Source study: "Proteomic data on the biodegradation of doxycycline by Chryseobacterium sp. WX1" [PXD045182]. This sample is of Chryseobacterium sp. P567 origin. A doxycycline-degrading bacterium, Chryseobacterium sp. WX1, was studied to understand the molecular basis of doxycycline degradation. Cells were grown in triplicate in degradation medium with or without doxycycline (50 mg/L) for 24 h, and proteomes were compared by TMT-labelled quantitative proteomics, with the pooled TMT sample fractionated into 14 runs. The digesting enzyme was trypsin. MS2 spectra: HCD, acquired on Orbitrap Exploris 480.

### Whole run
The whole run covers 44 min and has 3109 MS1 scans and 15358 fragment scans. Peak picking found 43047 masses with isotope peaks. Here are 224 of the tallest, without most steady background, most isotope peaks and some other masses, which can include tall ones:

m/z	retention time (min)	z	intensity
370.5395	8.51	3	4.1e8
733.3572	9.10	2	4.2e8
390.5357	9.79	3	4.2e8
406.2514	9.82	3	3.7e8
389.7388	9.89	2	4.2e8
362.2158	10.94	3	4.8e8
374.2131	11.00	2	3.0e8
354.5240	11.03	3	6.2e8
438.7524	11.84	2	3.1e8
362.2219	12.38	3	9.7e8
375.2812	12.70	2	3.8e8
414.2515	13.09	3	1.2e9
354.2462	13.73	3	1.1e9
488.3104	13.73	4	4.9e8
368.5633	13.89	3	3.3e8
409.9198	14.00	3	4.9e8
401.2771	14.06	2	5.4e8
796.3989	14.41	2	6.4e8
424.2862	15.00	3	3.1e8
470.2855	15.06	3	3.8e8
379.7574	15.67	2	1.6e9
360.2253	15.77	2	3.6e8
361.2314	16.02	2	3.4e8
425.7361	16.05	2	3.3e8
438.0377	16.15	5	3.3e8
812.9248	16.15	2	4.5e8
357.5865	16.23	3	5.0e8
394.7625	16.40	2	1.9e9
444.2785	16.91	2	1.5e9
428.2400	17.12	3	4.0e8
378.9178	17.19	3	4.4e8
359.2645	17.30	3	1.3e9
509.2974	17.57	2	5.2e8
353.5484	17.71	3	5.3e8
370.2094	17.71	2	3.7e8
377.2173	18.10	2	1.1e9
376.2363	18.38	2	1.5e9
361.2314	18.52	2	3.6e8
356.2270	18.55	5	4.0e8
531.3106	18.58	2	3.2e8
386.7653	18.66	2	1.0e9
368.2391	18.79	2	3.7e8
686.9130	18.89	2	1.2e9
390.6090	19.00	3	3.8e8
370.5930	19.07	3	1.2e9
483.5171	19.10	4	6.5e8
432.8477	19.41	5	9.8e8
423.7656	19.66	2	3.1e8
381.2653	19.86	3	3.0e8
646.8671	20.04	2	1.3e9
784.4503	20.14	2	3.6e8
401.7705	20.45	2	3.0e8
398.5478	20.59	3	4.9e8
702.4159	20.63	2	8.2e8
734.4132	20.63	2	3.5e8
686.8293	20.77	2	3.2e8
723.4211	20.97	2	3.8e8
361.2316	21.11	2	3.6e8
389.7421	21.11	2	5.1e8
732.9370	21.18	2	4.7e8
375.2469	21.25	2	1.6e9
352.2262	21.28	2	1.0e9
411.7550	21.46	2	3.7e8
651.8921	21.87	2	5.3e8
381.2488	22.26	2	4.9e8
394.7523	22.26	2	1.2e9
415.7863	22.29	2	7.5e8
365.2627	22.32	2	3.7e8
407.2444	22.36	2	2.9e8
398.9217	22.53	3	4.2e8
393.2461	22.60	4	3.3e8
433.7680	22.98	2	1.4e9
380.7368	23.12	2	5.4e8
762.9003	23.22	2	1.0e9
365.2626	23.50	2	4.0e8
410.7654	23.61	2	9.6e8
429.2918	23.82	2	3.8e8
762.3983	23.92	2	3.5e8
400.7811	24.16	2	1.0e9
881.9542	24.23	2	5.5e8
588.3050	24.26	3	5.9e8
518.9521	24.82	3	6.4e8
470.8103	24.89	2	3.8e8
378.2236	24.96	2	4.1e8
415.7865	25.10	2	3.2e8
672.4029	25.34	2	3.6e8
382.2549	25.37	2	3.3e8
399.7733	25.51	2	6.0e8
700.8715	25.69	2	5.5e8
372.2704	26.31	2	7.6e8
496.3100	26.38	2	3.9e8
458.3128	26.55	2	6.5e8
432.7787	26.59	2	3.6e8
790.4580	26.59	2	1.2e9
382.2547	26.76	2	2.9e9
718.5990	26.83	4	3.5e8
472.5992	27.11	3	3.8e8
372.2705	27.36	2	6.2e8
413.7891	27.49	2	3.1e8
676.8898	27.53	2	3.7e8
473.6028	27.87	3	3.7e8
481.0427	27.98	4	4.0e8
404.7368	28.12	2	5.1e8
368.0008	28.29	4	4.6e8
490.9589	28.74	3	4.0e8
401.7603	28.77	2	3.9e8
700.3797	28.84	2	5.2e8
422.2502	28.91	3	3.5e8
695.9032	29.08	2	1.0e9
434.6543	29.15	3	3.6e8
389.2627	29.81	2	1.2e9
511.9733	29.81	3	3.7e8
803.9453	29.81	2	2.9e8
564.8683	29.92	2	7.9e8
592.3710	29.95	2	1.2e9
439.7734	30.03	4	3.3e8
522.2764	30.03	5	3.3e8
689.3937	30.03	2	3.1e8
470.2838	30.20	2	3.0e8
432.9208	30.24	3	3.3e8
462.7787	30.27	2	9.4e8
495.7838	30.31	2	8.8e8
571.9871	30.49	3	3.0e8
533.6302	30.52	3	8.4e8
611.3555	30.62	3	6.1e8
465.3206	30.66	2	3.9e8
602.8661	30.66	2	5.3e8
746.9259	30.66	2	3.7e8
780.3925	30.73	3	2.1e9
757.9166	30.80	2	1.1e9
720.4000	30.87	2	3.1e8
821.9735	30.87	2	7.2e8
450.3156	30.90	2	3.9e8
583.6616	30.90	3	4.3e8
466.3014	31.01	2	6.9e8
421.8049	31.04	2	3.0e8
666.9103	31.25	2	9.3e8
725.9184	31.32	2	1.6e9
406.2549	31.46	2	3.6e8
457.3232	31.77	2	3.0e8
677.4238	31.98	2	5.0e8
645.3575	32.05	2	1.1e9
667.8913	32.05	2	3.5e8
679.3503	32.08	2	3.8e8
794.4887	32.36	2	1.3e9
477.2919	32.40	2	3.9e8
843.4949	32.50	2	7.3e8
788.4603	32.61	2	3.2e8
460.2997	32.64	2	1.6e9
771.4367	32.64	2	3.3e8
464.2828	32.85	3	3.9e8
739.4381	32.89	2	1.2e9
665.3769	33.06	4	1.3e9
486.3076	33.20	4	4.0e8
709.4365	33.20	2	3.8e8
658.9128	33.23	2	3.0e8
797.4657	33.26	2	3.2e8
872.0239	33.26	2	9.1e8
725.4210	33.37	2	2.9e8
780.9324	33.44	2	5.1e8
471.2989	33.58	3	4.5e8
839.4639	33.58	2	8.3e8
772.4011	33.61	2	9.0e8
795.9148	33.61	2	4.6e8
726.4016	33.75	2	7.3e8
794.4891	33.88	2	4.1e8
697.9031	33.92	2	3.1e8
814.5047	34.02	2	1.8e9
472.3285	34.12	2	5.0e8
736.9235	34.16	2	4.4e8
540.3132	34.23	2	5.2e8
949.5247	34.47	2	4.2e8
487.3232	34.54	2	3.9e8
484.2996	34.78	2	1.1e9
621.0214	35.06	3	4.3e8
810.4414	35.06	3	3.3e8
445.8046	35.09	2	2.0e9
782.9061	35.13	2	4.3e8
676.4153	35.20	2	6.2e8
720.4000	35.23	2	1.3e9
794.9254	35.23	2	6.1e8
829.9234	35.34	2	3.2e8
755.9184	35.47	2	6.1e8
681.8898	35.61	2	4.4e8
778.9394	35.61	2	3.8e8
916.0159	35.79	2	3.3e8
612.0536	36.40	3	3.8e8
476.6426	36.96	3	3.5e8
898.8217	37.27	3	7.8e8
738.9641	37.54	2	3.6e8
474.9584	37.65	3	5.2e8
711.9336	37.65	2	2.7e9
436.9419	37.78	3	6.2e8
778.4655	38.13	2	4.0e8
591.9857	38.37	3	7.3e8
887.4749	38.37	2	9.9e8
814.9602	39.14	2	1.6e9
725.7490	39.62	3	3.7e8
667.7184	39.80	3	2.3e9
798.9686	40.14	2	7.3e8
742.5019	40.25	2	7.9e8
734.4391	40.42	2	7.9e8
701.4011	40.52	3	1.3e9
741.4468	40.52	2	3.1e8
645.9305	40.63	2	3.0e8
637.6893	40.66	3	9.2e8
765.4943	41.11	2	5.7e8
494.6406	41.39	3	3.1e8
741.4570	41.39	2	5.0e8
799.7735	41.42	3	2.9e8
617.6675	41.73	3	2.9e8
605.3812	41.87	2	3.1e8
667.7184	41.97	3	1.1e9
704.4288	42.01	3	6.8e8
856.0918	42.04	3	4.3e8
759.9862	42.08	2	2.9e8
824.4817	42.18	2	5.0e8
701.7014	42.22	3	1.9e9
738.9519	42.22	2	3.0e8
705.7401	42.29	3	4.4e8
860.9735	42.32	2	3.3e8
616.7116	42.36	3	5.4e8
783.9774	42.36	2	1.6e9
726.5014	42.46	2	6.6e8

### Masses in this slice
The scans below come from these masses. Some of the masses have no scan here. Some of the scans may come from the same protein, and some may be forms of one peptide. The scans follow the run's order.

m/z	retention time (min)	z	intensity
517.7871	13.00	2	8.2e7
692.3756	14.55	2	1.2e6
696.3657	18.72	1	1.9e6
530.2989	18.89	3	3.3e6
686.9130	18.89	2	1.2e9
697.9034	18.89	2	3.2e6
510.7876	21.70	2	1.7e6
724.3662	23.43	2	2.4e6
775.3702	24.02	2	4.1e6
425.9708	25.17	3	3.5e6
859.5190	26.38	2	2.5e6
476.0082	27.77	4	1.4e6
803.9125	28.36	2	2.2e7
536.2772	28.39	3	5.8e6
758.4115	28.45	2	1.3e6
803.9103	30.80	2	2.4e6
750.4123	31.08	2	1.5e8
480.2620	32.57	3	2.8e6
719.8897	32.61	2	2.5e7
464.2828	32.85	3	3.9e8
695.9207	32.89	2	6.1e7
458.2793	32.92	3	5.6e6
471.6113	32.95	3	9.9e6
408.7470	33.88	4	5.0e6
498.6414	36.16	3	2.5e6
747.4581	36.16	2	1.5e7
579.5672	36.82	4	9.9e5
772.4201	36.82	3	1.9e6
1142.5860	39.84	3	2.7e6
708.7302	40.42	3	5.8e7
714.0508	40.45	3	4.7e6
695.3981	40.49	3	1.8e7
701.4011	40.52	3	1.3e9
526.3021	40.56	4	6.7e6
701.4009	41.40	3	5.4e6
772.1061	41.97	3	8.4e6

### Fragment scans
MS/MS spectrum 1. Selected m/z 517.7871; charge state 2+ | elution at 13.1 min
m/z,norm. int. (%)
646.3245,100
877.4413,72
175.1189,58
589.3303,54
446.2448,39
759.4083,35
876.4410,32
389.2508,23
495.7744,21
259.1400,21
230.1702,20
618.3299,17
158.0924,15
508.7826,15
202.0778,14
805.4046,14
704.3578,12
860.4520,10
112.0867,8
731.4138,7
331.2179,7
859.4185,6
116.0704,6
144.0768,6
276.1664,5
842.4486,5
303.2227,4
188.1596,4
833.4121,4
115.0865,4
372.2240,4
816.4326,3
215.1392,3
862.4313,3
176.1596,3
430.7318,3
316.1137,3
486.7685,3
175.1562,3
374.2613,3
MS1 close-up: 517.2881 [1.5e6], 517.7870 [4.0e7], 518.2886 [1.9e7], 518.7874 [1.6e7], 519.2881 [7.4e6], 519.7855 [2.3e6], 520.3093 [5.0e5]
Peptide: [TMT6plex]-TDAEITR
Match confidence: medium, 70%
Alternative assignments: anything else [very low, 30%]
From: Elongation factor G (fusA, A0A0N0ZTG8, Chryseobacterium indologenes), if the peptide is right
Peak assignments:
mz,ion
112.09,imm. R-NH3
158.09,y1-NH3+
175.12,y1+
215.14,int IT
230.17,intact tag
259.14,y2-NH3+
276.17,y2+
303.22,a1+
316.11,int DAE
331.22,b1+
372.22,y3-NH3+
389.25,y3+
446.24,b2+
508.78,prec-H2O++
589.33,y5+
618.33,a4+
646.32,b4+
704.36,y6+
731.41,a5+
759.41,b5+
842.45,b6-H2O+
860.45,b6+

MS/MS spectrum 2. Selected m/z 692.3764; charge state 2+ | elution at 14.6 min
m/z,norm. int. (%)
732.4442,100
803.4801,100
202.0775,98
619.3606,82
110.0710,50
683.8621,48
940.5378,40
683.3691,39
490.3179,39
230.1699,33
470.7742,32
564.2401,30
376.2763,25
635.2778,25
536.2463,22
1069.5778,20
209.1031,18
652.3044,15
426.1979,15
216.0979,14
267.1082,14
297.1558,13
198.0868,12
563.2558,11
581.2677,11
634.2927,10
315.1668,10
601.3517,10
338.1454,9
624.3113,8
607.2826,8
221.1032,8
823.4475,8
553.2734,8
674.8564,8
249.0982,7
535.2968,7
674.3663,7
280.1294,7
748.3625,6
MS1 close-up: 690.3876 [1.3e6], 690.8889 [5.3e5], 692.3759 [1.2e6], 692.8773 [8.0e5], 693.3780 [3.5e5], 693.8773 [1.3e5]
Peptide: QSVEHAIENK[TMT6plex]
Match confidence: high, 99%
Alternative assignments: none found
From: 3-isopropylmalate dehydrogenase (leuB, A0A411DMT0, Chryseobacterium indologenes)
Peak assignments:
mz,ion
110.07,imm. H
198.09,b2-H2O+
209.10,int HA
216.10,b2+
230.17,intact tag
249.10,int EH-H2O
267.11,int EH
297.16,b3-H2O+
315.17,b3+
338.15,int EHA
376.28,y1+
426.20,b4-H2O+
470.77,y6++
490.32,y2+
535.30,y7++
553.27,a5+
563.26,b5-H2O+
564.24,b5-NH3+
581.27,b5+
601.35,y3-H2O+
619.36,y3+
624.31,a6+
634.29,b6-H2O+
635.28,b6-NH3+
652.30,b6+
683.37,prec-H2O++
683.86,prec-NH3++
732.44,y4+
748.36,b7-NH3+
803.48,y5+
940.54,y6+
1069.58,y7+

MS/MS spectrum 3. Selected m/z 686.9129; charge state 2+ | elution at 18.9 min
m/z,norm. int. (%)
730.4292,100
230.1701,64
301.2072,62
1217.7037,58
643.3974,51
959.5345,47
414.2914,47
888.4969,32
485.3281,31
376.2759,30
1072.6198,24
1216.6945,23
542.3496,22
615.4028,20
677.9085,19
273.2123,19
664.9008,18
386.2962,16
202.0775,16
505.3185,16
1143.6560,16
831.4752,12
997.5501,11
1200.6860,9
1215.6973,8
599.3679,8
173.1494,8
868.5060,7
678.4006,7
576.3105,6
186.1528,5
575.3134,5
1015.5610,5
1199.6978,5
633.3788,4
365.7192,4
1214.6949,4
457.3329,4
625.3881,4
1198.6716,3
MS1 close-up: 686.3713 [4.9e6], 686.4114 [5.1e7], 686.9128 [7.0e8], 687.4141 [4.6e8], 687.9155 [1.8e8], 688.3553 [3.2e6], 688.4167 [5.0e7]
Peptide: [TMT6plex]-AIAGTPQEK[TMT6plex]
Match confidence: high, 99%
Alternative assignments: none found
From: Superoxide dismutase (EU348_12600, A0A411DNS1, Chryseobacterium indologenes)
Peak assignments:
mz,ion
230.17,intact tag
273.21,a1+
301.21,b1+
365.72,y4++
376.28,y1+
386.30,a2+
414.29,b2+
457.33,a3+
485.33,b3+
505.32,y2+
542.35,b4+
615.40,a5+
625.39,b5-H2O+
633.38,y3+
643.40,b5+
677.91,prec-H2O++
678.40,prec-NH3++
730.43,y4+
831.48,y5+
868.51,b7+
888.50,y6+
959.53,y7+
997.55,b8+
1072.62,y8+

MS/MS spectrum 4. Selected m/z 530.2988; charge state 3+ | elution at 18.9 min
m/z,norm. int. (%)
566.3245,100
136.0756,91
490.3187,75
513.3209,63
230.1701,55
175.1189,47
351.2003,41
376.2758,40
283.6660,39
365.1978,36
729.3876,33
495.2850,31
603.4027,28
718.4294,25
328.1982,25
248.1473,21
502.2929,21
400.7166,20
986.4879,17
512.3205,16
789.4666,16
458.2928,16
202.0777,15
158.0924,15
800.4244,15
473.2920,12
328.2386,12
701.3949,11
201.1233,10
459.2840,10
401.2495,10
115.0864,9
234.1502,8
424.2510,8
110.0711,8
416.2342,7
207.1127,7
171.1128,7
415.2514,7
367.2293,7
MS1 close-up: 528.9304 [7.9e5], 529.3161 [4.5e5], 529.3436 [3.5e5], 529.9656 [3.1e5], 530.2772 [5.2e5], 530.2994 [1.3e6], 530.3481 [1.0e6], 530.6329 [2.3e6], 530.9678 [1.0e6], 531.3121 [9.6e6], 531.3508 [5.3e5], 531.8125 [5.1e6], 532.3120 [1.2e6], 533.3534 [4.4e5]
Peptide: [TMT6plex]-HGAAYAAN[Deamidated]LNK[TMT6plex]
Match confidence: high, 99%
Alternative assignments: none found
From: a variant or close relative of Superoxide dismutase (EU348_12600, A0A411DNS1, Chryseobacterium indologenes)
Peak assignments:
mz,ion
110.07,imm. H
136.08,imm. Y
230.17,intact tag
248.15,b3++
283.67,b4++
365.20,b5++
367.23,b1+
376.28,y1+
400.72,b6++
424.25,b2+
473.29,y2-NH3+
490.32,y2+
495.29,b3+
566.32,b4+
603.40,y3+
701.39,a5+
718.43,y4+
729.39,b5+
789.47,y5+
800.42,b6+
986.49,b8+

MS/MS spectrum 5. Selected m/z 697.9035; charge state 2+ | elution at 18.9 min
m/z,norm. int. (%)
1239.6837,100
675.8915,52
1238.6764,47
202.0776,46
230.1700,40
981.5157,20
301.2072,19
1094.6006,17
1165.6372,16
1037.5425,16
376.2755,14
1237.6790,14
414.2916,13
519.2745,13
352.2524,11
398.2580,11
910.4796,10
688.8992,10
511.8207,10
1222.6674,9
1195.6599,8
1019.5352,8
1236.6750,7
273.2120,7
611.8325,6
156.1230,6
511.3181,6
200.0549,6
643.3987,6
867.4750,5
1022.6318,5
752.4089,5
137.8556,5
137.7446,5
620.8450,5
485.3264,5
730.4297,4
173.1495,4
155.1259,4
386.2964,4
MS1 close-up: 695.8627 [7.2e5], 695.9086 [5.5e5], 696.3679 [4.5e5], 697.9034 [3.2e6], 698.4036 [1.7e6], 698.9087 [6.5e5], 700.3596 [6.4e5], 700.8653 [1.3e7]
Against scan 3, the neutral mass is about 21.98 Da heavier. The peaks in common include scan 3's b1+, b2+, b3+, b5+ and y1+. Moved by the same mass: that scan's b8+ to 1019.54, y4+ to 752.41, y6+ to 910.48, y7+ to 981.52, y8+ to 1094.60.
Peptide: [TMT6plex]-AIAGTPQEK[TMT6plex] with a sodium ion in place of a proton (+21.982 Da); the site is not settled
Match confidence: fairly high, 90%
Alternative assignments: none found
From: Superoxide dismutase (EU348_12600, A0A411DNS1, Chryseobacterium indologenes)
Peak assignments:
mz,ion
230.17,intact tag
273.21,a1+
301.21,b1+
376.28,y1+
386.30,a2+
414.29,b2+
485.33,b3+
643.40,b5+
688.90,prec-H2O++
752.41,y4+
910.48,y6+
981.52,y7+
1019.54,b8+
1094.60,y8+

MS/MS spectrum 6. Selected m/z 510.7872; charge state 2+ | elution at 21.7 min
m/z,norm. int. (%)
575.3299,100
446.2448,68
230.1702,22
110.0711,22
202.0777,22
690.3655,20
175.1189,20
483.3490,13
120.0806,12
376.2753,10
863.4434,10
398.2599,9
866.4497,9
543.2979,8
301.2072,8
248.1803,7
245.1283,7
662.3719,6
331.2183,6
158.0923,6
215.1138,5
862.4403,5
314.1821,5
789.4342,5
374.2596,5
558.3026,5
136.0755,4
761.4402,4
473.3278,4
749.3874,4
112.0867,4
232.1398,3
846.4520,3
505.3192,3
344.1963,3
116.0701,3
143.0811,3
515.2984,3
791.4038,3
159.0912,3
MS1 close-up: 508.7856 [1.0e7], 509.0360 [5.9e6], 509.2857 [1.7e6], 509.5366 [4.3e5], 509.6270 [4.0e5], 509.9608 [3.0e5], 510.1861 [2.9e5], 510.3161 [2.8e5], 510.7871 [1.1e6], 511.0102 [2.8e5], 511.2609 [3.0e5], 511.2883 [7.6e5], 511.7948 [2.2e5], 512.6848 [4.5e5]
Peptide: [TMT6plex]-TDPFVGR
Match confidence: high, 99%
Alternative assignments: none found
From: Elongation factor G (fusA, A0A0N0ZTG8, Chryseobacterium indologenes)
Peak assignments:
mz,ion
112.09,imm. R-NH3
120.08,imm. F
158.09,y1-NH3+
175.12,y1+
215.11,y2-NH3+
230.17,intact tag
232.14,y2+
245.13,int PF
314.18,y3-NH3+
331.22,b1+
344.20,int PFV
446.24,b2+
515.30,a3+
543.30,b3+
558.30,y5-NH3+
575.33,y5+
662.37,a4+
690.37,b4+
761.44,a5+
789.43,b5+
846.45,b6+

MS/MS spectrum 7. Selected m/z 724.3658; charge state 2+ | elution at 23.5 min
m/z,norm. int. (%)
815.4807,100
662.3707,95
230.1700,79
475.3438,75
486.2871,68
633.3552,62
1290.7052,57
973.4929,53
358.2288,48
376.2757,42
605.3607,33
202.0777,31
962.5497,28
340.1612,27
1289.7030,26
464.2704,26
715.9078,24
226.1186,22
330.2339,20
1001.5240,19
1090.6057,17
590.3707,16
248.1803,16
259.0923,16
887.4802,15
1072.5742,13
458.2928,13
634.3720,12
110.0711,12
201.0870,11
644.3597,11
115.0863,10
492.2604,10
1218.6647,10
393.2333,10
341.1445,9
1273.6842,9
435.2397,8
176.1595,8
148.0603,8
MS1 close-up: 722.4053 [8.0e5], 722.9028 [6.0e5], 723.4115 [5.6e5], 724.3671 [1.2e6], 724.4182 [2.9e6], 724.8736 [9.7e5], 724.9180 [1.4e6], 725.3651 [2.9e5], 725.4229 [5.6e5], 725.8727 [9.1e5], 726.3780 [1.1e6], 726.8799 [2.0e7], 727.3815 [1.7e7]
Peptide: [TMT6plex]-YAPTPQNVAEE
Match confidence: high, 99%
Alternative assignments: none found
From: Elongation factor G (fusA, A0A0N0ZTG8, Chryseobacterium indologenes)
Peak assignments:
mz,ion
148.06,y1+
230.17,intact tag
259.09,y2-H2O+
393.23,b1+
464.27,b2+
634.37,a4+
644.36,b4-H2O+
662.37,b4+
887.48,b6+
1001.52,b7+

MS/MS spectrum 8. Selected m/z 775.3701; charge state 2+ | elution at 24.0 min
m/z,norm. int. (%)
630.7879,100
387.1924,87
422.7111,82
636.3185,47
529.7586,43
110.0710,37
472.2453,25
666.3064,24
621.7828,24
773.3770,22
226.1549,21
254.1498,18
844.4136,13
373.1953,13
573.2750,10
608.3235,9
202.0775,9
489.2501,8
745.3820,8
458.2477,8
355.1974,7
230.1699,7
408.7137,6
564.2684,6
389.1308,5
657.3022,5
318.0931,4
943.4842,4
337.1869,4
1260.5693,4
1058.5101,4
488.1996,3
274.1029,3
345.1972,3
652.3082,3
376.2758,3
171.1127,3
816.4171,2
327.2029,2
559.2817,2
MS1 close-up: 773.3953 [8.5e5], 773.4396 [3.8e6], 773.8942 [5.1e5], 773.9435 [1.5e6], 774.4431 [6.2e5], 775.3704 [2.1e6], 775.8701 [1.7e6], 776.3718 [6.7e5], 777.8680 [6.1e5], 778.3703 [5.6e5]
Peptide: [TMT6plex]-DGSFHAVDSDALS
Match confidence: high, 99%
Alternative assignments: none found
From: Elongation factor G (fusA, A0A0N0ZTG8, Chryseobacterium indologenes)
Peak assignments:
mz,ion
110.07,imm. H
171.11,int AV
230.17,intact tag
274.10,int SDA
318.09,int DSD
345.20,b1+
389.13,int DSDA
422.71,b6++
472.25,b7++
489.25,b3+
529.76,b8++
564.27,b9-H2O++
573.28,b9++
608.32,a4+
621.78,b10-H2O++
630.79,b10++
636.32,b4+
657.30,b11-H2O++
666.31,b11++
745.38,a5+
773.38,b5+
816.42,a6+
844.41,b6+
943.48,b7+
1058.51,b8+
1260.57,b10+

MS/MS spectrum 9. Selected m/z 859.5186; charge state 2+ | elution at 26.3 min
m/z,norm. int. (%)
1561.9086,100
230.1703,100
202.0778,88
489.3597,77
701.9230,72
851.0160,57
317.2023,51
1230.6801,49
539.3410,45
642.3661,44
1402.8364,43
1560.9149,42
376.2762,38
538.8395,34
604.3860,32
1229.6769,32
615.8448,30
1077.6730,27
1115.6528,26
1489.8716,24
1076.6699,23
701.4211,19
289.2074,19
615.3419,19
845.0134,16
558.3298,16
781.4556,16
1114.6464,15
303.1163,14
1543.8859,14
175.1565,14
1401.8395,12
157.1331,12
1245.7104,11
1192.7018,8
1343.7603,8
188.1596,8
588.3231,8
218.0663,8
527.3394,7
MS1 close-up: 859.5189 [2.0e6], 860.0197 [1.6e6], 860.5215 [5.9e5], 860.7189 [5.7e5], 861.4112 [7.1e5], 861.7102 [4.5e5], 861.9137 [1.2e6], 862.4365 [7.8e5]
Peptide: [TMT6plex]-SPLDK[TMT6plex]DDIK[TMT6plex]
Match confidence: high, 99%
Alternative assignments: none found
From: Elongation factor G (fusA, A0A0N0ZTG8, Chryseobacterium indologenes)
Peak assignments:
mz,ion
230.17,intact tag
289.21,a1+
317.20,b1+
376.28,y1+
489.36,y2+
527.34,b3+
538.84,y5++
539.34,y5++ 13C
588.32,int DK[TMT6plex]D
604.39,y3+
615.34,b7++
642.37,b4+
701.42,y8++
1076.67,y5+
1077.67,y5+ 13C
1114.65,b6+
1229.68,b7+
1401.84,y8+

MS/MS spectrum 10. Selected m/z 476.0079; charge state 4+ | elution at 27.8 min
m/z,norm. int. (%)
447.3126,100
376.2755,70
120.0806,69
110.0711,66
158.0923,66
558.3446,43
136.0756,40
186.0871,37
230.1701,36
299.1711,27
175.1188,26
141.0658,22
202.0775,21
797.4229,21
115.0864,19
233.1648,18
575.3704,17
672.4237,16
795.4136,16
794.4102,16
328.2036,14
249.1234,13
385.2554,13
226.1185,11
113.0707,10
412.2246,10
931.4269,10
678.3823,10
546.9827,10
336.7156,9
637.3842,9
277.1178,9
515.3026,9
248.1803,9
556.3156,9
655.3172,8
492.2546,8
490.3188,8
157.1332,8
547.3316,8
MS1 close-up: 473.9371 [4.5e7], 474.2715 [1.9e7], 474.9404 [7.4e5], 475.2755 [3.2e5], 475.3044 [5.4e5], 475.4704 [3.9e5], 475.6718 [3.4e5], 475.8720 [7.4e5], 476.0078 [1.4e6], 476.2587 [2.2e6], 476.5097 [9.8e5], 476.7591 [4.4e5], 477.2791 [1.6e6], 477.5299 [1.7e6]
Peptide: NALFEPIHGSYPQAK[TMT6plex]
Match confidence: fairly high, 90%
Alternative assignments: none found
From: 3-isopropylmalate dehydrogenase (leuB, A0A411DMT0, Chryseobacterium indologenes)
Peak assignments:
mz,ion
110.07,imm. H
120.08,imm. F
136.08,imm. Y
158.09,a2+
186.09,b2+
226.12,int PQ
230.17,intact tag
249.12,int FE-CO
277.12,int FE
299.17,b3+
328.20,y4-NH3++
336.72,y4++
376.28,y1+
447.31,y2+
492.25,int PIHGS
558.34,y3-NH3+
575.37,y3+
655.32,int PIHGSY
672.42,y4+

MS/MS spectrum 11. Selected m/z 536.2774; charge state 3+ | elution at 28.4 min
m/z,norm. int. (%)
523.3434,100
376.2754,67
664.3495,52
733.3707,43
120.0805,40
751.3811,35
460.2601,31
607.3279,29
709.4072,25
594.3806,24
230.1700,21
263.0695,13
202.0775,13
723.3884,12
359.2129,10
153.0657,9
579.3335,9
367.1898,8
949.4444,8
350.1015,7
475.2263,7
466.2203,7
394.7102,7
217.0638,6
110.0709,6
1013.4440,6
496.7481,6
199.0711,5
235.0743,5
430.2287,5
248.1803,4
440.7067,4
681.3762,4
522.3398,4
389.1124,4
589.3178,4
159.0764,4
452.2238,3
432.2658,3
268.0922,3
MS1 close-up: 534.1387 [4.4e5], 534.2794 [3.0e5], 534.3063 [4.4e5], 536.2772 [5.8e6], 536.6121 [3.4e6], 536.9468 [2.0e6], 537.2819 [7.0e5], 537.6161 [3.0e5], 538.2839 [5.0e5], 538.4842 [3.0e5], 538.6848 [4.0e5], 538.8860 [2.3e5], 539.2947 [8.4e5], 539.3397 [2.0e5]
Peptide: [TMT6plex]-ETFGSM[Oxidation]DAFK[TMT6plex]
Match confidence: high, 99%
Alternative assignments: none found
From: Superoxide dismutase (EU348_12600, A0A411DNS1, Chryseobacterium indologenes)
Peak assignments:
mz,ion
120.08,imm. F
217.06,int SM[Oxidation]-H2O
230.17,intact tag
235.07,int SM[Oxidation]
263.07,int M[Oxidation]D
350.10,int SM[Oxidation]D
359.21,b1+
376.28,y1+
432.27,a2+
460.26,b2+
523.34,y2+
579.33,a3+
589.32,b3-H2O+
594.38,y3+
607.33,b3+
664.35,b4+
709.41,y4+
723.39,a5+
733.37,b5-H2O+
751.38,b5+
949.44,b7-CH4SO+
1013.44,b7+

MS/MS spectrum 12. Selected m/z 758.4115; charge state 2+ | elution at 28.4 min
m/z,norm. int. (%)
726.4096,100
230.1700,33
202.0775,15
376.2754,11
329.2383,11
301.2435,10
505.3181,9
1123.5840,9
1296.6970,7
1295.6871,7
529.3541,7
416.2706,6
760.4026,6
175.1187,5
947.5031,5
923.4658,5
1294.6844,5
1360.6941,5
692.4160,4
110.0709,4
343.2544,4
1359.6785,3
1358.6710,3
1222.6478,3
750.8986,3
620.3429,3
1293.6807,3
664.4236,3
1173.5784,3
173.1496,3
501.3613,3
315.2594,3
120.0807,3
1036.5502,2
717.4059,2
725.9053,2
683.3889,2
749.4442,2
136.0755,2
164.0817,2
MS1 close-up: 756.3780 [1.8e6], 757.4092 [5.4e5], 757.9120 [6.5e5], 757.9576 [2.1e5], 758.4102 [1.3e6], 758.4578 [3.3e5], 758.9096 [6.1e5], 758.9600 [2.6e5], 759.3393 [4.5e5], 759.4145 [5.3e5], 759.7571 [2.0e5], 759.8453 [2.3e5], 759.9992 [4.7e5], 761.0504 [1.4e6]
Peptide: [TMT6plex]-VSLYGM[Oxidation]DEK[TMT6plex]
Match confidence: high, 99%
Alternative assignments: none found
From: Uncharacterized protein (EU348_11330, A0A411DTV8, Chryseobacterium indologenes)
Peak assignments:
mz,ion
136.08,imm. Y
230.17,intact tag
301.24,a1+
329.24,b1+
376.28,y1+
416.27,b2+
501.36,a3+
505.32,y2+
529.35,b3+
620.34,y3+
664.42,a4+
692.42,b4+
726.41,prec-CH4SO++
749.44,b5+
760.40,y5-CH4SO+
923.47,y6-CH4SO+
947.50,b7-CH4SO+
1036.55,y7-CH4SO+
1123.58,y8-CH4SO+

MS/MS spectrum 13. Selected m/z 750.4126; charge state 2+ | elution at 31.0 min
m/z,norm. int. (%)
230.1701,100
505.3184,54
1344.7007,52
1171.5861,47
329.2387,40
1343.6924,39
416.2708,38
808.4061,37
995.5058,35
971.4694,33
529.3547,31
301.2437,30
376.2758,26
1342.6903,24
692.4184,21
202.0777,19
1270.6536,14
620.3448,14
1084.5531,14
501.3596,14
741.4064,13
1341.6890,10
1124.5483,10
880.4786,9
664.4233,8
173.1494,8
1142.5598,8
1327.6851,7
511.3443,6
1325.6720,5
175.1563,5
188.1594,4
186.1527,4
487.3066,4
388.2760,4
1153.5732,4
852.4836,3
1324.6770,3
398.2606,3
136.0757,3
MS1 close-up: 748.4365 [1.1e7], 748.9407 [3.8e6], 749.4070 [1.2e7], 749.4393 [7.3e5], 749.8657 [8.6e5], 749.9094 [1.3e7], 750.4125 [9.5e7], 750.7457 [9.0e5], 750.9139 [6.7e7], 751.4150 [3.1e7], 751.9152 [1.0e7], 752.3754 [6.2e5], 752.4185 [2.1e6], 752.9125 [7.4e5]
Relative to scan 12, the neutral mass is about 16.00 Da lighter. The peaks in common include scan 12's b1+, b2+, b3+, b4+, y1+, y2+ and y3+.
Peptide: [TMT6plex]-VSLYGMDEK[TMT6plex]
Match confidence: high, 99%
Alternative assignments: none found
From: Uncharacterized protein (EU348_11330, A0A411DTV8, Chryseobacterium indologenes)
Peak assignments:
mz,ion
136.08,imm. Y
230.17,intact tag
301.24,a1+
329.24,b1+
376.28,y1+
388.28,a2+
398.26,b2-H2O+
416.27,b2+
487.31,y2-H2O+
501.36,a3+
505.32,y2+
511.34,b3-H2O+
529.35,b3+
620.34,y3+
664.42,a4+
692.42,b4+
741.41,prec-H2O++
808.41,y5+
852.48,a6+
880.48,b6+
971.47,y6+
995.51,b7+
1084.55,y7+
1124.55,b8+
1153.57,y8-H2O+
1171.59,y8+

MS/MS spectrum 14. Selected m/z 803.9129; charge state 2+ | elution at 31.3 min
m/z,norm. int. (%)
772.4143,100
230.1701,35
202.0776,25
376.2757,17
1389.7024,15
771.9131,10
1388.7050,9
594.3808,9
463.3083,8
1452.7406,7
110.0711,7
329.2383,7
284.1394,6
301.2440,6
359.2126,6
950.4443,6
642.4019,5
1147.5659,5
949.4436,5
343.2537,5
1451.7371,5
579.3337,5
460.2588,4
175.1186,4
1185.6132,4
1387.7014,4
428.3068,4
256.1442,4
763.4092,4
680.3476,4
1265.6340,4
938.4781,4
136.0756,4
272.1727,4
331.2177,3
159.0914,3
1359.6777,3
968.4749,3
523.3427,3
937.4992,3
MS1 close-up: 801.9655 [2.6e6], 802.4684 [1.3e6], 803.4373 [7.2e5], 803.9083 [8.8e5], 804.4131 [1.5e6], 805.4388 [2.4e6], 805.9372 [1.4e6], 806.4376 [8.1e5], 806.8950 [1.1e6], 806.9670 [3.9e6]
The same neutral mass as scan 11, in a different charge state, but 3 min later. Shared peaks include scan 11's b1+, b2+, y1+, y2+ and y3+.
Peptide: [TMT6plex]-ETFGSM[Oxidation]DAFK[TMT6plex]
Match confidence: medium, 80%
Alternative assignments: anything else [very low, 20%]
From: Superoxide dismutase (EU348_12600, A0A411DNS1, Chryseobacterium indologenes), if the peptide is right
Peak assignments:
mz,ion
230.17,intact tag
331.22,a1+
359.21,b1+
376.28,y1+
460.26,b2+
523.34,y2+
579.33,a3+
594.38,y3+
771.91,prec-CH4SO++
949.44,b7-CH4SO+
950.44,b7-CH4SO+ 13C
1147.57,y8+

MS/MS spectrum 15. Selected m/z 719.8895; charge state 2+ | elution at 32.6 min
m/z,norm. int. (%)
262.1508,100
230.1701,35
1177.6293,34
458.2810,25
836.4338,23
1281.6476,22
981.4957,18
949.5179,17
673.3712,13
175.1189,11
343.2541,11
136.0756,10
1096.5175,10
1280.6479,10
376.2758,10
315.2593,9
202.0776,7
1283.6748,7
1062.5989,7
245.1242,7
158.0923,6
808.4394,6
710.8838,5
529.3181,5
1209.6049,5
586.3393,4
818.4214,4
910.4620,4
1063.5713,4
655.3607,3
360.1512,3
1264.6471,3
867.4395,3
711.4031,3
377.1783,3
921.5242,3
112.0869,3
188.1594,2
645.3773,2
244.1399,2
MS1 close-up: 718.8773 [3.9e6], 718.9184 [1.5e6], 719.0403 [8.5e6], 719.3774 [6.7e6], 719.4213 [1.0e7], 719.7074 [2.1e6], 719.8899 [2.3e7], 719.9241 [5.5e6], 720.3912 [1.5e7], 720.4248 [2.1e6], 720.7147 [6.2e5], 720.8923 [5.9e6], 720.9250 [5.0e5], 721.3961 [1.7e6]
Peptide: [TMT6plex]-LDAGSYILN[Deamidated]SR
Match confidence: high, 99%
Alternative assignments: none found
From: a variant or close relative of Elongation factor G (fusA, A0A0N0ZTG8, Chryseobacterium indologenes)
Peak assignments:
mz,ion
112.09,imm. R-NH3
136.08,imm. Y
158.09,y1-NH3+
175.12,y1+
230.17,intact tag
244.14,y2-H2O+
245.12,y2-NH3+
262.15,y2+
315.26,a1+
343.25,b1+
360.15,y3-NH3+
377.18,y3+
458.28,b2+
529.32,b3+
586.34,b4+
645.38,a5+
655.36,b5-H2O+
673.37,b5+
710.88,prec-H2O++
808.44,a6+
818.42,b6-H2O+
836.43,b6+
910.46,y8+
921.52,a7+
949.52,b7+
981.50,y9+
1062.60,b8+
1096.52,y10+
1177.63,b9+

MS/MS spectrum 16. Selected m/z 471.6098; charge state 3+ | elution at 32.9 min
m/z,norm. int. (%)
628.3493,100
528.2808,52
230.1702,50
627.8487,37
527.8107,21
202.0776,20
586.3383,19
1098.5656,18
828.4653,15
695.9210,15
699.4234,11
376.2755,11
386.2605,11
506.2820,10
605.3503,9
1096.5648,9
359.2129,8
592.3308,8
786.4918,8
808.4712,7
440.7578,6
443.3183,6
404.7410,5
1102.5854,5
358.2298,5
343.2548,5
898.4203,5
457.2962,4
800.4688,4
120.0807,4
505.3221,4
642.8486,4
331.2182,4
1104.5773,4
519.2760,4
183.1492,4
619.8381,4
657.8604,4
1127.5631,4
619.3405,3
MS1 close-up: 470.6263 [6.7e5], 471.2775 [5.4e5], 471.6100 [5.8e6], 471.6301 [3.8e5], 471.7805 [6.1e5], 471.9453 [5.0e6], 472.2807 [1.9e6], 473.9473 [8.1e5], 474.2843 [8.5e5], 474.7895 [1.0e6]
Peptide: [TMT6plex]-EFVPAIEK[TMT6plex] + a sodium ion in place of a proton (+21.982 Da) (site open)
Match confidence: fairly high, 90%
Alternative assignments: none found
From: Elongation factor G (fusA, A0A0N0ZTG8, Chryseobacterium indologenes)
Peak assignments:
mz,ion
120.08,imm. F
230.17,intact tag
331.22,a1+
359.21,b1+
376.28,y1+
404.74,y5++
506.28,b2+
527.81,y7++
605.35,b3+
808.47,y5+

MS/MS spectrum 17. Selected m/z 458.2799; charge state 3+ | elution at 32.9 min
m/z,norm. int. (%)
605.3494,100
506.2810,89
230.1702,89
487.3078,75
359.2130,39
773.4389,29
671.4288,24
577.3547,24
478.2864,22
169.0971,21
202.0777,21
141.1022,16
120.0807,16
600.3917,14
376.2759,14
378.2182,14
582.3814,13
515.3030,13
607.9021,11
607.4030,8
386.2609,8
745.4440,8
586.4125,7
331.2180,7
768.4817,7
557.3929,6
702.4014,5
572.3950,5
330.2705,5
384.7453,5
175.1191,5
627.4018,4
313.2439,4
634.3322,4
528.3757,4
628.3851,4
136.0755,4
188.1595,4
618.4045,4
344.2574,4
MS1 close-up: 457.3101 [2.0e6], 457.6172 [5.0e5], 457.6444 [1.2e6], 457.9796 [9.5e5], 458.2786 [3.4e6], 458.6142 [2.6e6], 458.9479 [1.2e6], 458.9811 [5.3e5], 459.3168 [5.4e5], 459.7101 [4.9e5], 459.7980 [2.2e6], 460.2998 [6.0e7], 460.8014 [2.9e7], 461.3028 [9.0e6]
Compared with scan 16, this peptide measures about 39.99 Da lighter. The peaks in common include that scan's b1+, b2+, b3+ and y1+. Moved by the same mass, divided by the ion's charge: that scan's y5+ to 768.48, y5++ to 384.75.
Peptide: [TMT6plex]-EFVPAIE[Dehydrated]K[TMT6plex]
Match confidence: fairly high, 90%
Alternative assignments: none found
From: Elongation factor G (fusA, A0A0N0ZTG8, Chryseobacterium indologenes)
Peak assignments:
mz,ion
120.08,imm. F
141.10,int PA-CO
169.10,int PA
230.17,intact tag
331.22,a1+
359.21,b1+
376.28,y1+
384.75,y5++
478.29,a2+
487.31,y2+
506.28,b2+
577.35,a3+
582.38,y3-H2O+
600.39,y3+
605.35,b3+
671.43,y4+
702.40,b4+
745.44,a5+
768.48,y5+
773.44,b5+

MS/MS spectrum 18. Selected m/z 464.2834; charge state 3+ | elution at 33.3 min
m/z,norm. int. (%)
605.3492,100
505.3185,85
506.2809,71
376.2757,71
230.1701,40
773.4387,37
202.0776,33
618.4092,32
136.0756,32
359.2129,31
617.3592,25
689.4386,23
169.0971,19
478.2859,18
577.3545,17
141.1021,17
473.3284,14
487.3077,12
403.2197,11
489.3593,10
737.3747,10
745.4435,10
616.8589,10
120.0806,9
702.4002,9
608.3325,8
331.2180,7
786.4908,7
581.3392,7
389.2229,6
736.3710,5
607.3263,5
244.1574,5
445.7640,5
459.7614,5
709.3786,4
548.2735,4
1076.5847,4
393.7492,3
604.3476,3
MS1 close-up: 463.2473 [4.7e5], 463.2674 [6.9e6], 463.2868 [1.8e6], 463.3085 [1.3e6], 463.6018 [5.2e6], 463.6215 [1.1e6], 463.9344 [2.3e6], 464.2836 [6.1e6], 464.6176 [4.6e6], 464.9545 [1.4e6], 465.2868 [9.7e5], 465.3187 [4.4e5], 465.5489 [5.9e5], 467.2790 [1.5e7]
Against scan 17, this peptide measures about 18.01 Da heavier. The peaks in common include that scan's b1+, b2+, b3+, b4+, b5+ and y1+. Shifted by that mass, divided by the ion's charge: scan 17's y2+ to 505.32, y4+ to 689.44, y5+ to 786.49, y5++ to 393.75.
Peptide: [TMT6plex]-EFVPAIEK[TMT6plex]
Match confidence: high, 99%
Alternative assignments: none found
From: Elongation factor G (fusA, A0A0N0ZTG8, Chryseobacterium indologenes)
Peak assignments:
mz,ion
120.08,imm. F
141.10,int PA-CO
169.10,int PA
230.17,intact tag
244.16,y2-H2O++
331.22,a1+
359.21,b1+
376.28,y1+
393.75,y5++
478.29,a2+
487.31,y2-H2O+
505.32,y2+
506.28,b2+
577.35,a3+
605.35,b3+
689.44,y4+
702.40,b4+
745.44,a5+
773.44,b5+
786.49,y5+

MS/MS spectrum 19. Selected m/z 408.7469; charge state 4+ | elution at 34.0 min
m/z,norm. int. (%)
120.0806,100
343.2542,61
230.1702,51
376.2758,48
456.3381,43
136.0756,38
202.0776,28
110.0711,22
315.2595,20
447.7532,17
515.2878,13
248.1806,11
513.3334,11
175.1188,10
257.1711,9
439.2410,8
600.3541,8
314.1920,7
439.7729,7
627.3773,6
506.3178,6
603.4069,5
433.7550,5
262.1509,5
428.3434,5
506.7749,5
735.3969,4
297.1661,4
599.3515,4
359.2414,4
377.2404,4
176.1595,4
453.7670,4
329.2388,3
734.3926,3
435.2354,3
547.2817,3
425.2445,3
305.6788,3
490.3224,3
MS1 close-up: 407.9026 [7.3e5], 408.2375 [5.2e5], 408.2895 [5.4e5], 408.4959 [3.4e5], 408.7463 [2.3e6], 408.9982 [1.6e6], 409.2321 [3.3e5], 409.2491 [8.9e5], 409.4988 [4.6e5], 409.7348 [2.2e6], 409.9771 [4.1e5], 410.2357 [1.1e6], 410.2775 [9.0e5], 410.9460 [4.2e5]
Peptide: [TMT6plex]-ILFYT[Dehydrated]GVNHK[TMT6plex]
Match confidence: fairly high, 85%
Alternative assignments: anything else [very low, 15%]
From: Elongation factor G (fusA, A0A0N0ZTG8, Chryseobacterium indologenes)
Peak assignments:
mz,ion
110.07,imm. H
120.08,imm. F
136.08,imm. Y
230.17,intact tag
257.17,y2++
305.68,y3-NH3++
314.19,y3++
315.26,a1+
343.25,b1+
376.28,y1+
425.24,y6-NH3++
428.34,a2+
433.76,y6++
456.34,b2+
506.77,y7-NH3++
513.33,y2+
515.29,y7++
603.41,b3+
627.38,y3+

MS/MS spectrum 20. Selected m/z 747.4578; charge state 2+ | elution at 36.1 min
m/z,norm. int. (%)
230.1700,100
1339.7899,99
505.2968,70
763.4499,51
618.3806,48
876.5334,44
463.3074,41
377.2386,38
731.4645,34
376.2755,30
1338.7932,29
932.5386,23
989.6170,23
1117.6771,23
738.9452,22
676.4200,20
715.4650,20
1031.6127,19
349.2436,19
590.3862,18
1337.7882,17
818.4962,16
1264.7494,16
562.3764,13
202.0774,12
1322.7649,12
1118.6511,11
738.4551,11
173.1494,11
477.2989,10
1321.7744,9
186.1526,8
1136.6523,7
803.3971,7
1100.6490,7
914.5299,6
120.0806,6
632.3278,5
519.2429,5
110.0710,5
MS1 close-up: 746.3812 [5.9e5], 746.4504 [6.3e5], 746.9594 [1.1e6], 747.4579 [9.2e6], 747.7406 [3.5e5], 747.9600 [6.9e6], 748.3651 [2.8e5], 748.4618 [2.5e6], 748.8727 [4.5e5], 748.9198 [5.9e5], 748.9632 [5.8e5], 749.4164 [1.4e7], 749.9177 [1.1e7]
Peptide: [TMT6plex]-FQILSNVSK[TMT6plex]
Match confidence: high, 99%
Alternative assignments: none found
From: Superoxide dismutase (EU348_12600, A0A411DNS1, Chryseobacterium indologenes)
Peak assignments:
mz,ion
120.08,imm. F
230.17,intact tag
349.24,a1+
376.28,y1+
377.24,b1+
463.31,y2+
477.30,a2+
505.30,b2+
562.38,y3+
590.39,a3+
618.38,b3+
676.42,y4+
731.46,b4+
738.46,prec-H2O++
738.95,prec-NH3++
763.45,y5+
818.50,b5+
876.53,y6+
914.53,b6-H2O+
932.54,b6+
989.62,y7+
1031.61,b7+
1117.68,y8+

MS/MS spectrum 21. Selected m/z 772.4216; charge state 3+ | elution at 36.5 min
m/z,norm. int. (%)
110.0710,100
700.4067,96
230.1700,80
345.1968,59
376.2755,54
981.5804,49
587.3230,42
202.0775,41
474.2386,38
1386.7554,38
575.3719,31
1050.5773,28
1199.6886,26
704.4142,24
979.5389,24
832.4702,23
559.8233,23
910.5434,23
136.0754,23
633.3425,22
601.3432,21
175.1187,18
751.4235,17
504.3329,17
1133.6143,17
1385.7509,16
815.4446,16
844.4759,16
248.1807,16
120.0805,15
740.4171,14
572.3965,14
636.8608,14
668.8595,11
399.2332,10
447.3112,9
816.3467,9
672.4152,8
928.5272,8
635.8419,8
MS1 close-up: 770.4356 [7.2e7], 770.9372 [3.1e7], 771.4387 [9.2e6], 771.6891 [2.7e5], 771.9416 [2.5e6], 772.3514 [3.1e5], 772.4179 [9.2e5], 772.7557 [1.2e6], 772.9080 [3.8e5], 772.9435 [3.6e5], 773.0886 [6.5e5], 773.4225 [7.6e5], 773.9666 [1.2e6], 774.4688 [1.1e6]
Peptide: [TMT6plex]-EDIIPIAHM[Oxidation]AFQEAQK[TMT6plex]
Match confidence: high, 98%
Alternative assignments: none found
From: 3-isopropylmalate dehydrogenase (leuB, A0A411DMT0, Chryseobacterium indologenes)
Peak assignments:
mz,ion
110.07,imm. H
120.08,imm. F
230.17,intact tag
376.28,y1+
474.24,b2+
504.33,y2+
559.82,b8++
575.37,y3+
587.32,b3+
633.34,b9++
668.86,b10++
672.42,a4+
700.41,b4+
704.41,y4+
815.44,y5-NH3+
832.47,y5+
910.54,b6+
979.54,y6+
981.58,b7+
1050.58,y7+
1133.61,y8-CH4SO+

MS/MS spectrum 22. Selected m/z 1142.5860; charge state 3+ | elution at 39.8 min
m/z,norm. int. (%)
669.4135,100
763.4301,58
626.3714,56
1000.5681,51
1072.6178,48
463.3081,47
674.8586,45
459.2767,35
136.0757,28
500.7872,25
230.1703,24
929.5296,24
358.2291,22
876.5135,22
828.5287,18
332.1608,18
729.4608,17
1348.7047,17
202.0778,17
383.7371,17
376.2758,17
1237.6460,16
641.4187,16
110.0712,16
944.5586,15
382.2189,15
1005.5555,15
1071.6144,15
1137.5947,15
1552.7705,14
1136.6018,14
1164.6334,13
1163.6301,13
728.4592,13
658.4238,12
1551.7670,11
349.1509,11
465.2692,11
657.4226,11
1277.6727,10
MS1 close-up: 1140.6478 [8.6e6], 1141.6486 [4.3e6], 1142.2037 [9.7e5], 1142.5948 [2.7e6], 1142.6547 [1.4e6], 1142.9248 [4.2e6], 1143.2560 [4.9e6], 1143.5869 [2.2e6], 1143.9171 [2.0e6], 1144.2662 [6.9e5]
Peptide: [TMT6plex]-QTPLPYAYNALEGNIDAQTMEIHYSK[TMT6plex]
Match confidence: high, 99%
Alternative assignments: none found
From: Superoxide dismutase (EU348_12600, A0A411DNS1, Chryseobacterium indologenes)
Peak assignments:
mz,ion
110.07,imm. H
136.08,imm. Y
230.17,intact tag
332.16,int PYA
349.15,int AYN
358.23,b1+
376.28,y1+
382.22,y4++
459.28,b2+
463.31,y2+
626.37,y3+
641.42,a4+
669.41,b4+
763.43,y4+
876.51,y5+
929.53,b6+
1000.57,b7+
1005.56,y6+
1136.60,y7+
1163.63,b8+
1164.63,b8+ 13C
1237.65,y8+
1277.67,b9+
1348.70,b10+
1551.77,y11+
1552.77,y11+ 13C

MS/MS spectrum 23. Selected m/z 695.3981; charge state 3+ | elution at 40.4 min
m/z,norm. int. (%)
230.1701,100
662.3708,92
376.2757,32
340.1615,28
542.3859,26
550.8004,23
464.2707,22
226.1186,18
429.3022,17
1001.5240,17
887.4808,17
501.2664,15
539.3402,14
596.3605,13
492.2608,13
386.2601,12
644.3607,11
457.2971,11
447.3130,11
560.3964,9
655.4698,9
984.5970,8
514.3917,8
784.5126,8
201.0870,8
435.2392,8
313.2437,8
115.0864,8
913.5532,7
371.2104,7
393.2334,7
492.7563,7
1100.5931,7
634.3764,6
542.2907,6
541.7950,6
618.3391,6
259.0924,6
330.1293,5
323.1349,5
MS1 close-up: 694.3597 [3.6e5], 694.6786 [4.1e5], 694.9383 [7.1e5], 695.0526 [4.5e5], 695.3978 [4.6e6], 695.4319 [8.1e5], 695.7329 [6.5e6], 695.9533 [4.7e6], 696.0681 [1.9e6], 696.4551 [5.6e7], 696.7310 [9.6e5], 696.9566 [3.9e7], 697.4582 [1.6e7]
Peptide: [TMT6plex]-YAPTPQNVAEE[Dehydrated]IIAK[TMT6plex]
Match confidence: very low, 25%
Alternative assignments: [TMT6plex]-YAPTPQNVAE[Dehydrated]EIIAK[TMT6plex] [very low, 5%]; anything else [medium, 70%]
From: Elongation factor G (fusA, A0A0N0ZTG8, Chryseobacterium indologenes), if the peptide is right
Peak assignments (first sequence):
mz,ion
230.17,intact tag
340.16,int PQN
376.28,y1+
393.23,b1+
429.30,y2-H2O+
447.31,y2+
464.27,b2+
542.39,y3-H2O+
560.40,y3+
634.38,a4+
644.36,b4-H2O+
655.47,y4-H2O+
662.37,b4+
784.51,y5+
887.48,b6+
913.55,y6+
984.60,y7+
1001.52,b7+
1100.59,b8+

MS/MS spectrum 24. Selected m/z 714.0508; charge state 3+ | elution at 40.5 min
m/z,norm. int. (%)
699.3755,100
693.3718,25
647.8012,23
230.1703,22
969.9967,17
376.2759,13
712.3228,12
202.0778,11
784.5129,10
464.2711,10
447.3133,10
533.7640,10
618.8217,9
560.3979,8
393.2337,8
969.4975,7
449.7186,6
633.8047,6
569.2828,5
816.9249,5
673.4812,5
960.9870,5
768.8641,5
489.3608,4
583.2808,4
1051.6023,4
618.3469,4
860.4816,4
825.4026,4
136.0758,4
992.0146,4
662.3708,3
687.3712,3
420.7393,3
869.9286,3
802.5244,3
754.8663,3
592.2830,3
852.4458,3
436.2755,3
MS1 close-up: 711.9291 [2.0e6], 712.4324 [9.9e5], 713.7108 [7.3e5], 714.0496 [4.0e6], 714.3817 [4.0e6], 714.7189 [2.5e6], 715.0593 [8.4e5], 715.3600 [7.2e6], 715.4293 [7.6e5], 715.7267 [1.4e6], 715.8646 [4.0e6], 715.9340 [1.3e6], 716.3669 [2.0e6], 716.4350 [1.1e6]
Relative to scan 7, this peptide measures about 692.41 Da heavier. The peaks in common include scan 7's b1+, b2+ and b4+.
Peptide: [TMT6plex]-YAPTPQNVAEEIIAK[TMT6plex], carrying a calcium ion in place of two protons (+37.947 Da) at an undetermined site
Match confidence: fairly high, 90%
Alternative assignments: none found
From: Elongation factor G (fusA, A0A0N0ZTG8, Chryseobacterium indologenes)
Peak assignments:
mz,ion
136.08,imm. Y
230.17,intact tag
376.28,y1+
393.23,b1+
420.74,y5++
436.28,a2+
447.31,y2+
464.27,b2+
560.40,y3+
618.82,y9-NH3++
662.37,b4+
673.48,y4+

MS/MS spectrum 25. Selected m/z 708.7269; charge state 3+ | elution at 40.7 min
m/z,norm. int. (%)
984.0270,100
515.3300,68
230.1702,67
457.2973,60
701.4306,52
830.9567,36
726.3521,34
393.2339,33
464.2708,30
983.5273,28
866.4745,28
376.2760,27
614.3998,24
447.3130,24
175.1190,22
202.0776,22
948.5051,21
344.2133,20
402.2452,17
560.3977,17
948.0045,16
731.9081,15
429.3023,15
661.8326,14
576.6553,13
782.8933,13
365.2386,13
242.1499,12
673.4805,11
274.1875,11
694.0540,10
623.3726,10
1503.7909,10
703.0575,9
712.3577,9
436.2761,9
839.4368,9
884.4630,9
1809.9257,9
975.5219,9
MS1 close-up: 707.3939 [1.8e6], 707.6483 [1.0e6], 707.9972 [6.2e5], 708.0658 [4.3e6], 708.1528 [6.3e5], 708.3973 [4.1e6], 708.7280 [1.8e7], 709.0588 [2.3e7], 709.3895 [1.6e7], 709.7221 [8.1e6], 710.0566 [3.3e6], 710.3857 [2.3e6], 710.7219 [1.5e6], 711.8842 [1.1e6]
Against scan 24, the neutral mass is about 15.97 Da lighter. Recurring here: that scan's b1+, b2+, y1+, y2+, y3+ and y4+.
Peptide: [TMT6plex]-YAPTPQNVAEEIIAK[TMT6plex] with a sodium ion in place of a proton (+21.982 Da); the site is not settled
Match confidence: fairly high, 90%
Alternative assignments: none found
From: Elongation factor G (fusA, A0A0N0ZTG8, Chryseobacterium indologenes)
Peak assignments:
mz,ion
230.17,intact tag
365.24,a1+
376.28,y1+
393.23,b1+
429.30,y2-H2O+
436.28,a2+
447.31,y2+
464.27,b2+
560.40,y3+
673.48,y4+
703.06,prec-NH3+++
731.91,y11++
830.96,y13++
866.47,y14++

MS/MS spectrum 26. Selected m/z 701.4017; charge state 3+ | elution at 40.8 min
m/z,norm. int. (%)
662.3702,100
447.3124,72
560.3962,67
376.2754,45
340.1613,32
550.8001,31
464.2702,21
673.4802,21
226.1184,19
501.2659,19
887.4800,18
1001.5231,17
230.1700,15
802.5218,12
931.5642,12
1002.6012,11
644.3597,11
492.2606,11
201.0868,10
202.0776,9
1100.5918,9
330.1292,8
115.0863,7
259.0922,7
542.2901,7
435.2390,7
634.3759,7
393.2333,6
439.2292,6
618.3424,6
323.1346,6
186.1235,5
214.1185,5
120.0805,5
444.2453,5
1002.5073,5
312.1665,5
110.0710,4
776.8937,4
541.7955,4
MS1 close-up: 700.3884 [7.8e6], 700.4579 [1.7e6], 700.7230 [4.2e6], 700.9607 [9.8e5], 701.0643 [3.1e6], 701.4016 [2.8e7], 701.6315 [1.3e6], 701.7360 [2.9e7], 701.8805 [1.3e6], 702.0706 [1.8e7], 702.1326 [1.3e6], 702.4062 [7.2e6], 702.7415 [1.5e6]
Compared with scan 25, this peptide measures about 21.98 Da lighter. Shared peaks include scan 25's b1+, b2+, y1+, y2+, y3+ and y4+.
Peptide: [TMT6plex]-YAPTPQNVAEEIIAK[TMT6plex]
Match confidence: high, 99%
Alternative assignments: none found
From: Elongation factor G (fusA, A0A0N0ZTG8, Chryseobacterium indologenes)
Peak assignments:
mz,ion
186.12,int NV-CO
201.09,int AE
214.12,int NV
226.12,int PQ
230.17,intact tag
259.09,int EE
330.13,int AEE
340.16,int PQN
376.28,y1+
393.23,b1+
439.23,int PQNV
447.31,y2+
464.27,b2+
560.40,y3+
634.38,a4+
644.36,b4-H2O+
662.37,b4+
673.48,y4+
802.52,y5+
887.48,b6+
931.56,y6+
1001.52,b7+
1002.60,y7+
1100.59,b8+

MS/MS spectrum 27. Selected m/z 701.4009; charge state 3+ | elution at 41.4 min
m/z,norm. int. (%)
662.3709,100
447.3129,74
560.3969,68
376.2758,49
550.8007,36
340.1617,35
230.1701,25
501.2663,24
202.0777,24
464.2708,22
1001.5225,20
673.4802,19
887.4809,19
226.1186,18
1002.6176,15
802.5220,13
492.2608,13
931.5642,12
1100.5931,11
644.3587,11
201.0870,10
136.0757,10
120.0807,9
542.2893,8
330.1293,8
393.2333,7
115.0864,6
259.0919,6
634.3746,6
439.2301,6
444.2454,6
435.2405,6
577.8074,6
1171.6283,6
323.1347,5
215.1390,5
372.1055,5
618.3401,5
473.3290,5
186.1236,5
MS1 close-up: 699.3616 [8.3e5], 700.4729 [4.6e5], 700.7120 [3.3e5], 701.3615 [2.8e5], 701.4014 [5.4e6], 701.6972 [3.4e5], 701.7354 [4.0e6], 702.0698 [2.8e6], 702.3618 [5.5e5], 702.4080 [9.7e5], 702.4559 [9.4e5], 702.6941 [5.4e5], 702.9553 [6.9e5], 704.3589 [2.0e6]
The same precursor as scan 26. Shared peaks include scan 26's b7+, b8+, y1+, y2+, y3+, y4+, y5+ and y6+.
Peptide: [TMT6plex]-YAPTPQNVAEEIIAK[TMT6plex]
Match confidence: high, 99%
Alternative assignments: none found
From: Elongation factor G (fusA, A0A0N0ZTG8, Chryseobacterium indologenes)
Peak assignments:
mz,ion
136.08,imm. Y
201.09,int AE
226.12,int PQ
230.17,intact tag
259.09,int EE
330.13,int AEE
340.16,int PQN
376.28,y1+
393.23,b1+
439.23,int PQNV
447.31,y2+
464.27,b2+
560.40,y3+
634.37,a4+
644.36,b4-H2O+
662.37,b4+
673.48,y4+
802.52,y5+
887.48,b6+
931.56,y6+
1001.52,b7+
1100.59,b8+
1171.63,b9+

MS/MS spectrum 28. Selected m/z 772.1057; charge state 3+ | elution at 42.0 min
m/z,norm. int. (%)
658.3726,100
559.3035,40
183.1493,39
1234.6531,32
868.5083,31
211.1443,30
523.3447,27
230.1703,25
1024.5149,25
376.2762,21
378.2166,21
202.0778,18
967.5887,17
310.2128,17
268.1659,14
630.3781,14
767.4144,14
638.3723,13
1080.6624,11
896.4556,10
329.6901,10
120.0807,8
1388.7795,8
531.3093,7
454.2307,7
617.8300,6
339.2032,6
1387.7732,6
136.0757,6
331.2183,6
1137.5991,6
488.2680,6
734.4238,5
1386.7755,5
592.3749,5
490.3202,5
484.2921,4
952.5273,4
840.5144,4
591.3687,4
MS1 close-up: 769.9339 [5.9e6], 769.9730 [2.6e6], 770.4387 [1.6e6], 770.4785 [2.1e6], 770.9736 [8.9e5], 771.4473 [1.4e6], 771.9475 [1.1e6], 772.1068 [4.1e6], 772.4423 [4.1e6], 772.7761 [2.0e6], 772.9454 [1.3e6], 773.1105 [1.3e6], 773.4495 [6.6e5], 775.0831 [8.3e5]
Peptide: [TMT6plex]-GSNAVPIVLPIGAEEDFK[TMT6plex]
Match confidence: high, 99%
Alternative assignments: none found
From: Elongation factor G (fusA, A0A0N0ZTG8, Chryseobacterium indologenes)
Peak assignments:
mz,ion
120.08,imm. F
183.15,int PI-CO
211.14,int PI
230.17,intact tag
268.17,int AVP
310.21,int VPI
339.20,int PIGA
376.28,y1+
488.27,b3+
523.34,y2+
531.31,a4+
559.30,b4+
617.83,y9++
630.38,a5+
638.37,y3+
658.37,b5+
767.41,y4+
840.51,a7+
868.51,b7+
896.46,y5+
1024.51,y7+
1080.66,b9+
1137.60,y8+
1234.65,y9+

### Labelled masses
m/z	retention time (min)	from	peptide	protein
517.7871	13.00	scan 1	[TMT6plex]-TDAEITR (uncertain)	fusA, if the peptide is right
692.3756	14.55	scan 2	QSVEHAIENK[TMT6plex]	leuB
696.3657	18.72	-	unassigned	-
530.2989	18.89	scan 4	[TMT6plex]-HGAAYAAN[Deamidated]LNK[TMT6plex]	a variant or close relative of Superoxide dismutase (A0A411DNS1)
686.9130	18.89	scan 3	[TMT6plex]-AIAGTPQEK[TMT6plex]	Superoxide dismutase (A0A411DNS1)
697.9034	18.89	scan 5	[TMT6plex]-AIAGTPQEK[TMT6plex], carrying a sodium ion in place of a proton (+21.982 Da) at an undetermined site	Superoxide dismutase (A0A411DNS1)
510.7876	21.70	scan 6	[TMT6plex]-TDPFVGR	fusA
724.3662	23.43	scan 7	[TMT6plex]-YAPTPQNVAEE	fusA
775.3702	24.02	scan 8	[TMT6plex]-DGSFHAVDSDALS	fusA
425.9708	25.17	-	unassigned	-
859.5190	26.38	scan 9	[TMT6plex]-SPLDK[TMT6plex]DDIK[TMT6plex]	fusA
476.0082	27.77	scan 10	NALFEPIHGSYPQAK[TMT6plex]	leuB
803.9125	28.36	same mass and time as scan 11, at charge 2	[TMT6plex]-ETFGSM[Oxidation]DAFK[TMT6plex]	Superoxide dismutase (A0A411DNS1)
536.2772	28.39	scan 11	[TMT6plex]-ETFGSM[Oxidation]DAFK[TMT6plex]	Superoxide dismutase (A0A411DNS1)
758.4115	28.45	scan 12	[TMT6plex]-VSLYGM[Oxidation]DEK[TMT6plex]	Uncharacterized protein (A0A411DTV8)
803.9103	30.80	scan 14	[TMT6plex]-ETFGSM[Oxidation]DAFK[TMT6plex] (uncertain)	Superoxide dismutase (A0A411DNS1), if the peptide is right
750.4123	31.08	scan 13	[TMT6plex]-VSLYGMDEK[TMT6plex]	Uncharacterized protein (A0A411DTV8)
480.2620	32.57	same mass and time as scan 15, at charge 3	[TMT6plex]-LDAGSYILN[Deamidated]SR	a variant or close relative of fusA
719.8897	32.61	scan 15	[TMT6plex]-LDAGSYILN[Deamidated]SR	a variant or close relative of fusA
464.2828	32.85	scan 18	[TMT6plex]-EFVPAIEK[TMT6plex]	fusA
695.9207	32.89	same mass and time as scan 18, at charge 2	[TMT6plex]-EFVPAIEK[TMT6plex]	fusA
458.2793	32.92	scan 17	[TMT6plex]-EFVPAIE[Dehydrated]K[TMT6plex]	fusA
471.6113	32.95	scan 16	[TMT6plex]-EFVPAIEK[TMT6plex] and a sodium ion in place of a proton (+21.982 Da), position not fixed by the fragments	fusA
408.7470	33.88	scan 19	[TMT6plex]-ILFYT[Dehydrated]GVNHK[TMT6plex]	fusA
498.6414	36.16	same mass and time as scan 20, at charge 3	[TMT6plex]-FQILSNVSK[TMT6plex]	Superoxide dismutase (A0A411DNS1)
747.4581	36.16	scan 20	[TMT6plex]-FQILSNVSK[TMT6plex]	Superoxide dismutase (A0A411DNS1)
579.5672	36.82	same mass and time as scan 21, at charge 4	[TMT6plex]-EDIIPIAHM[Oxidation]AFQEAQK[TMT6plex]	leuB
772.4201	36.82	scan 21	[TMT6plex]-EDIIPIAHM[Oxidation]AFQEAQK[TMT6plex]	leuB
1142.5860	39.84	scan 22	[TMT6plex]-QTPLPYAYNALEGNIDAQTMEIHYSK[TMT6plex]	Superoxide dismutase (A0A411DNS1)
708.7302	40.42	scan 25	[TMT6plex]-YAPTPQNVAEEIIAK[TMT6plex] and a sodium ion in place of a proton (+21.982 Da), position not fixed by the fragments	fusA
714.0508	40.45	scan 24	[TMT6plex]-YAPTPQNVAEEIIAK[TMT6plex] + a calcium ion in place of two protons (+37.947 Da) (site open)	fusA
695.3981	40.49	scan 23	[TMT6plex]-YAPTPQNVAEE[Dehydrated]IIAK[TMT6plex] (only a guess)	fusA, if the peptide is right
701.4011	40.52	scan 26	[TMT6plex]-YAPTPQNVAEEIIAK[TMT6plex]	fusA
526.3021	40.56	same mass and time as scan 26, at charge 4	[TMT6plex]-YAPTPQNVAEEIIAK[TMT6plex]	fusA
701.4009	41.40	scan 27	[TMT6plex]-YAPTPQNVAEEIIAK[TMT6plex]	fusA
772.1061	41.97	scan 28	[TMT6plex]-GSNAVPIVLPIGAEEDFK[TMT6plex]	fusA

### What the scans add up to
- Scans 2, 10 and 21: 3 peptides of 3-isopropylmalate dehydrogenase (leuB, A0A411DMT0, Chryseobacterium indologenes). These scans cover residues 167-182, 273-287 and 319-328 of its 374 residues.
- Scans 3, 4, 5, 11, 20 and 22: 5 peptides of Superoxide dismutase (EU348_12600, A0A411DNS1, Chryseobacterium indologenes) or of its close relatives. Scan 14 may belong here too.
- Scans 6, 7, 8, 9, 15, 16, 17, 18, 19, 24, 25, 26, 27 and 28: 9 peptides of Elongation factor G (fusA, A0A0N0ZTG8, Chryseobacterium indologenes) or of its close relatives. Scans 1 and 23 may belong here too.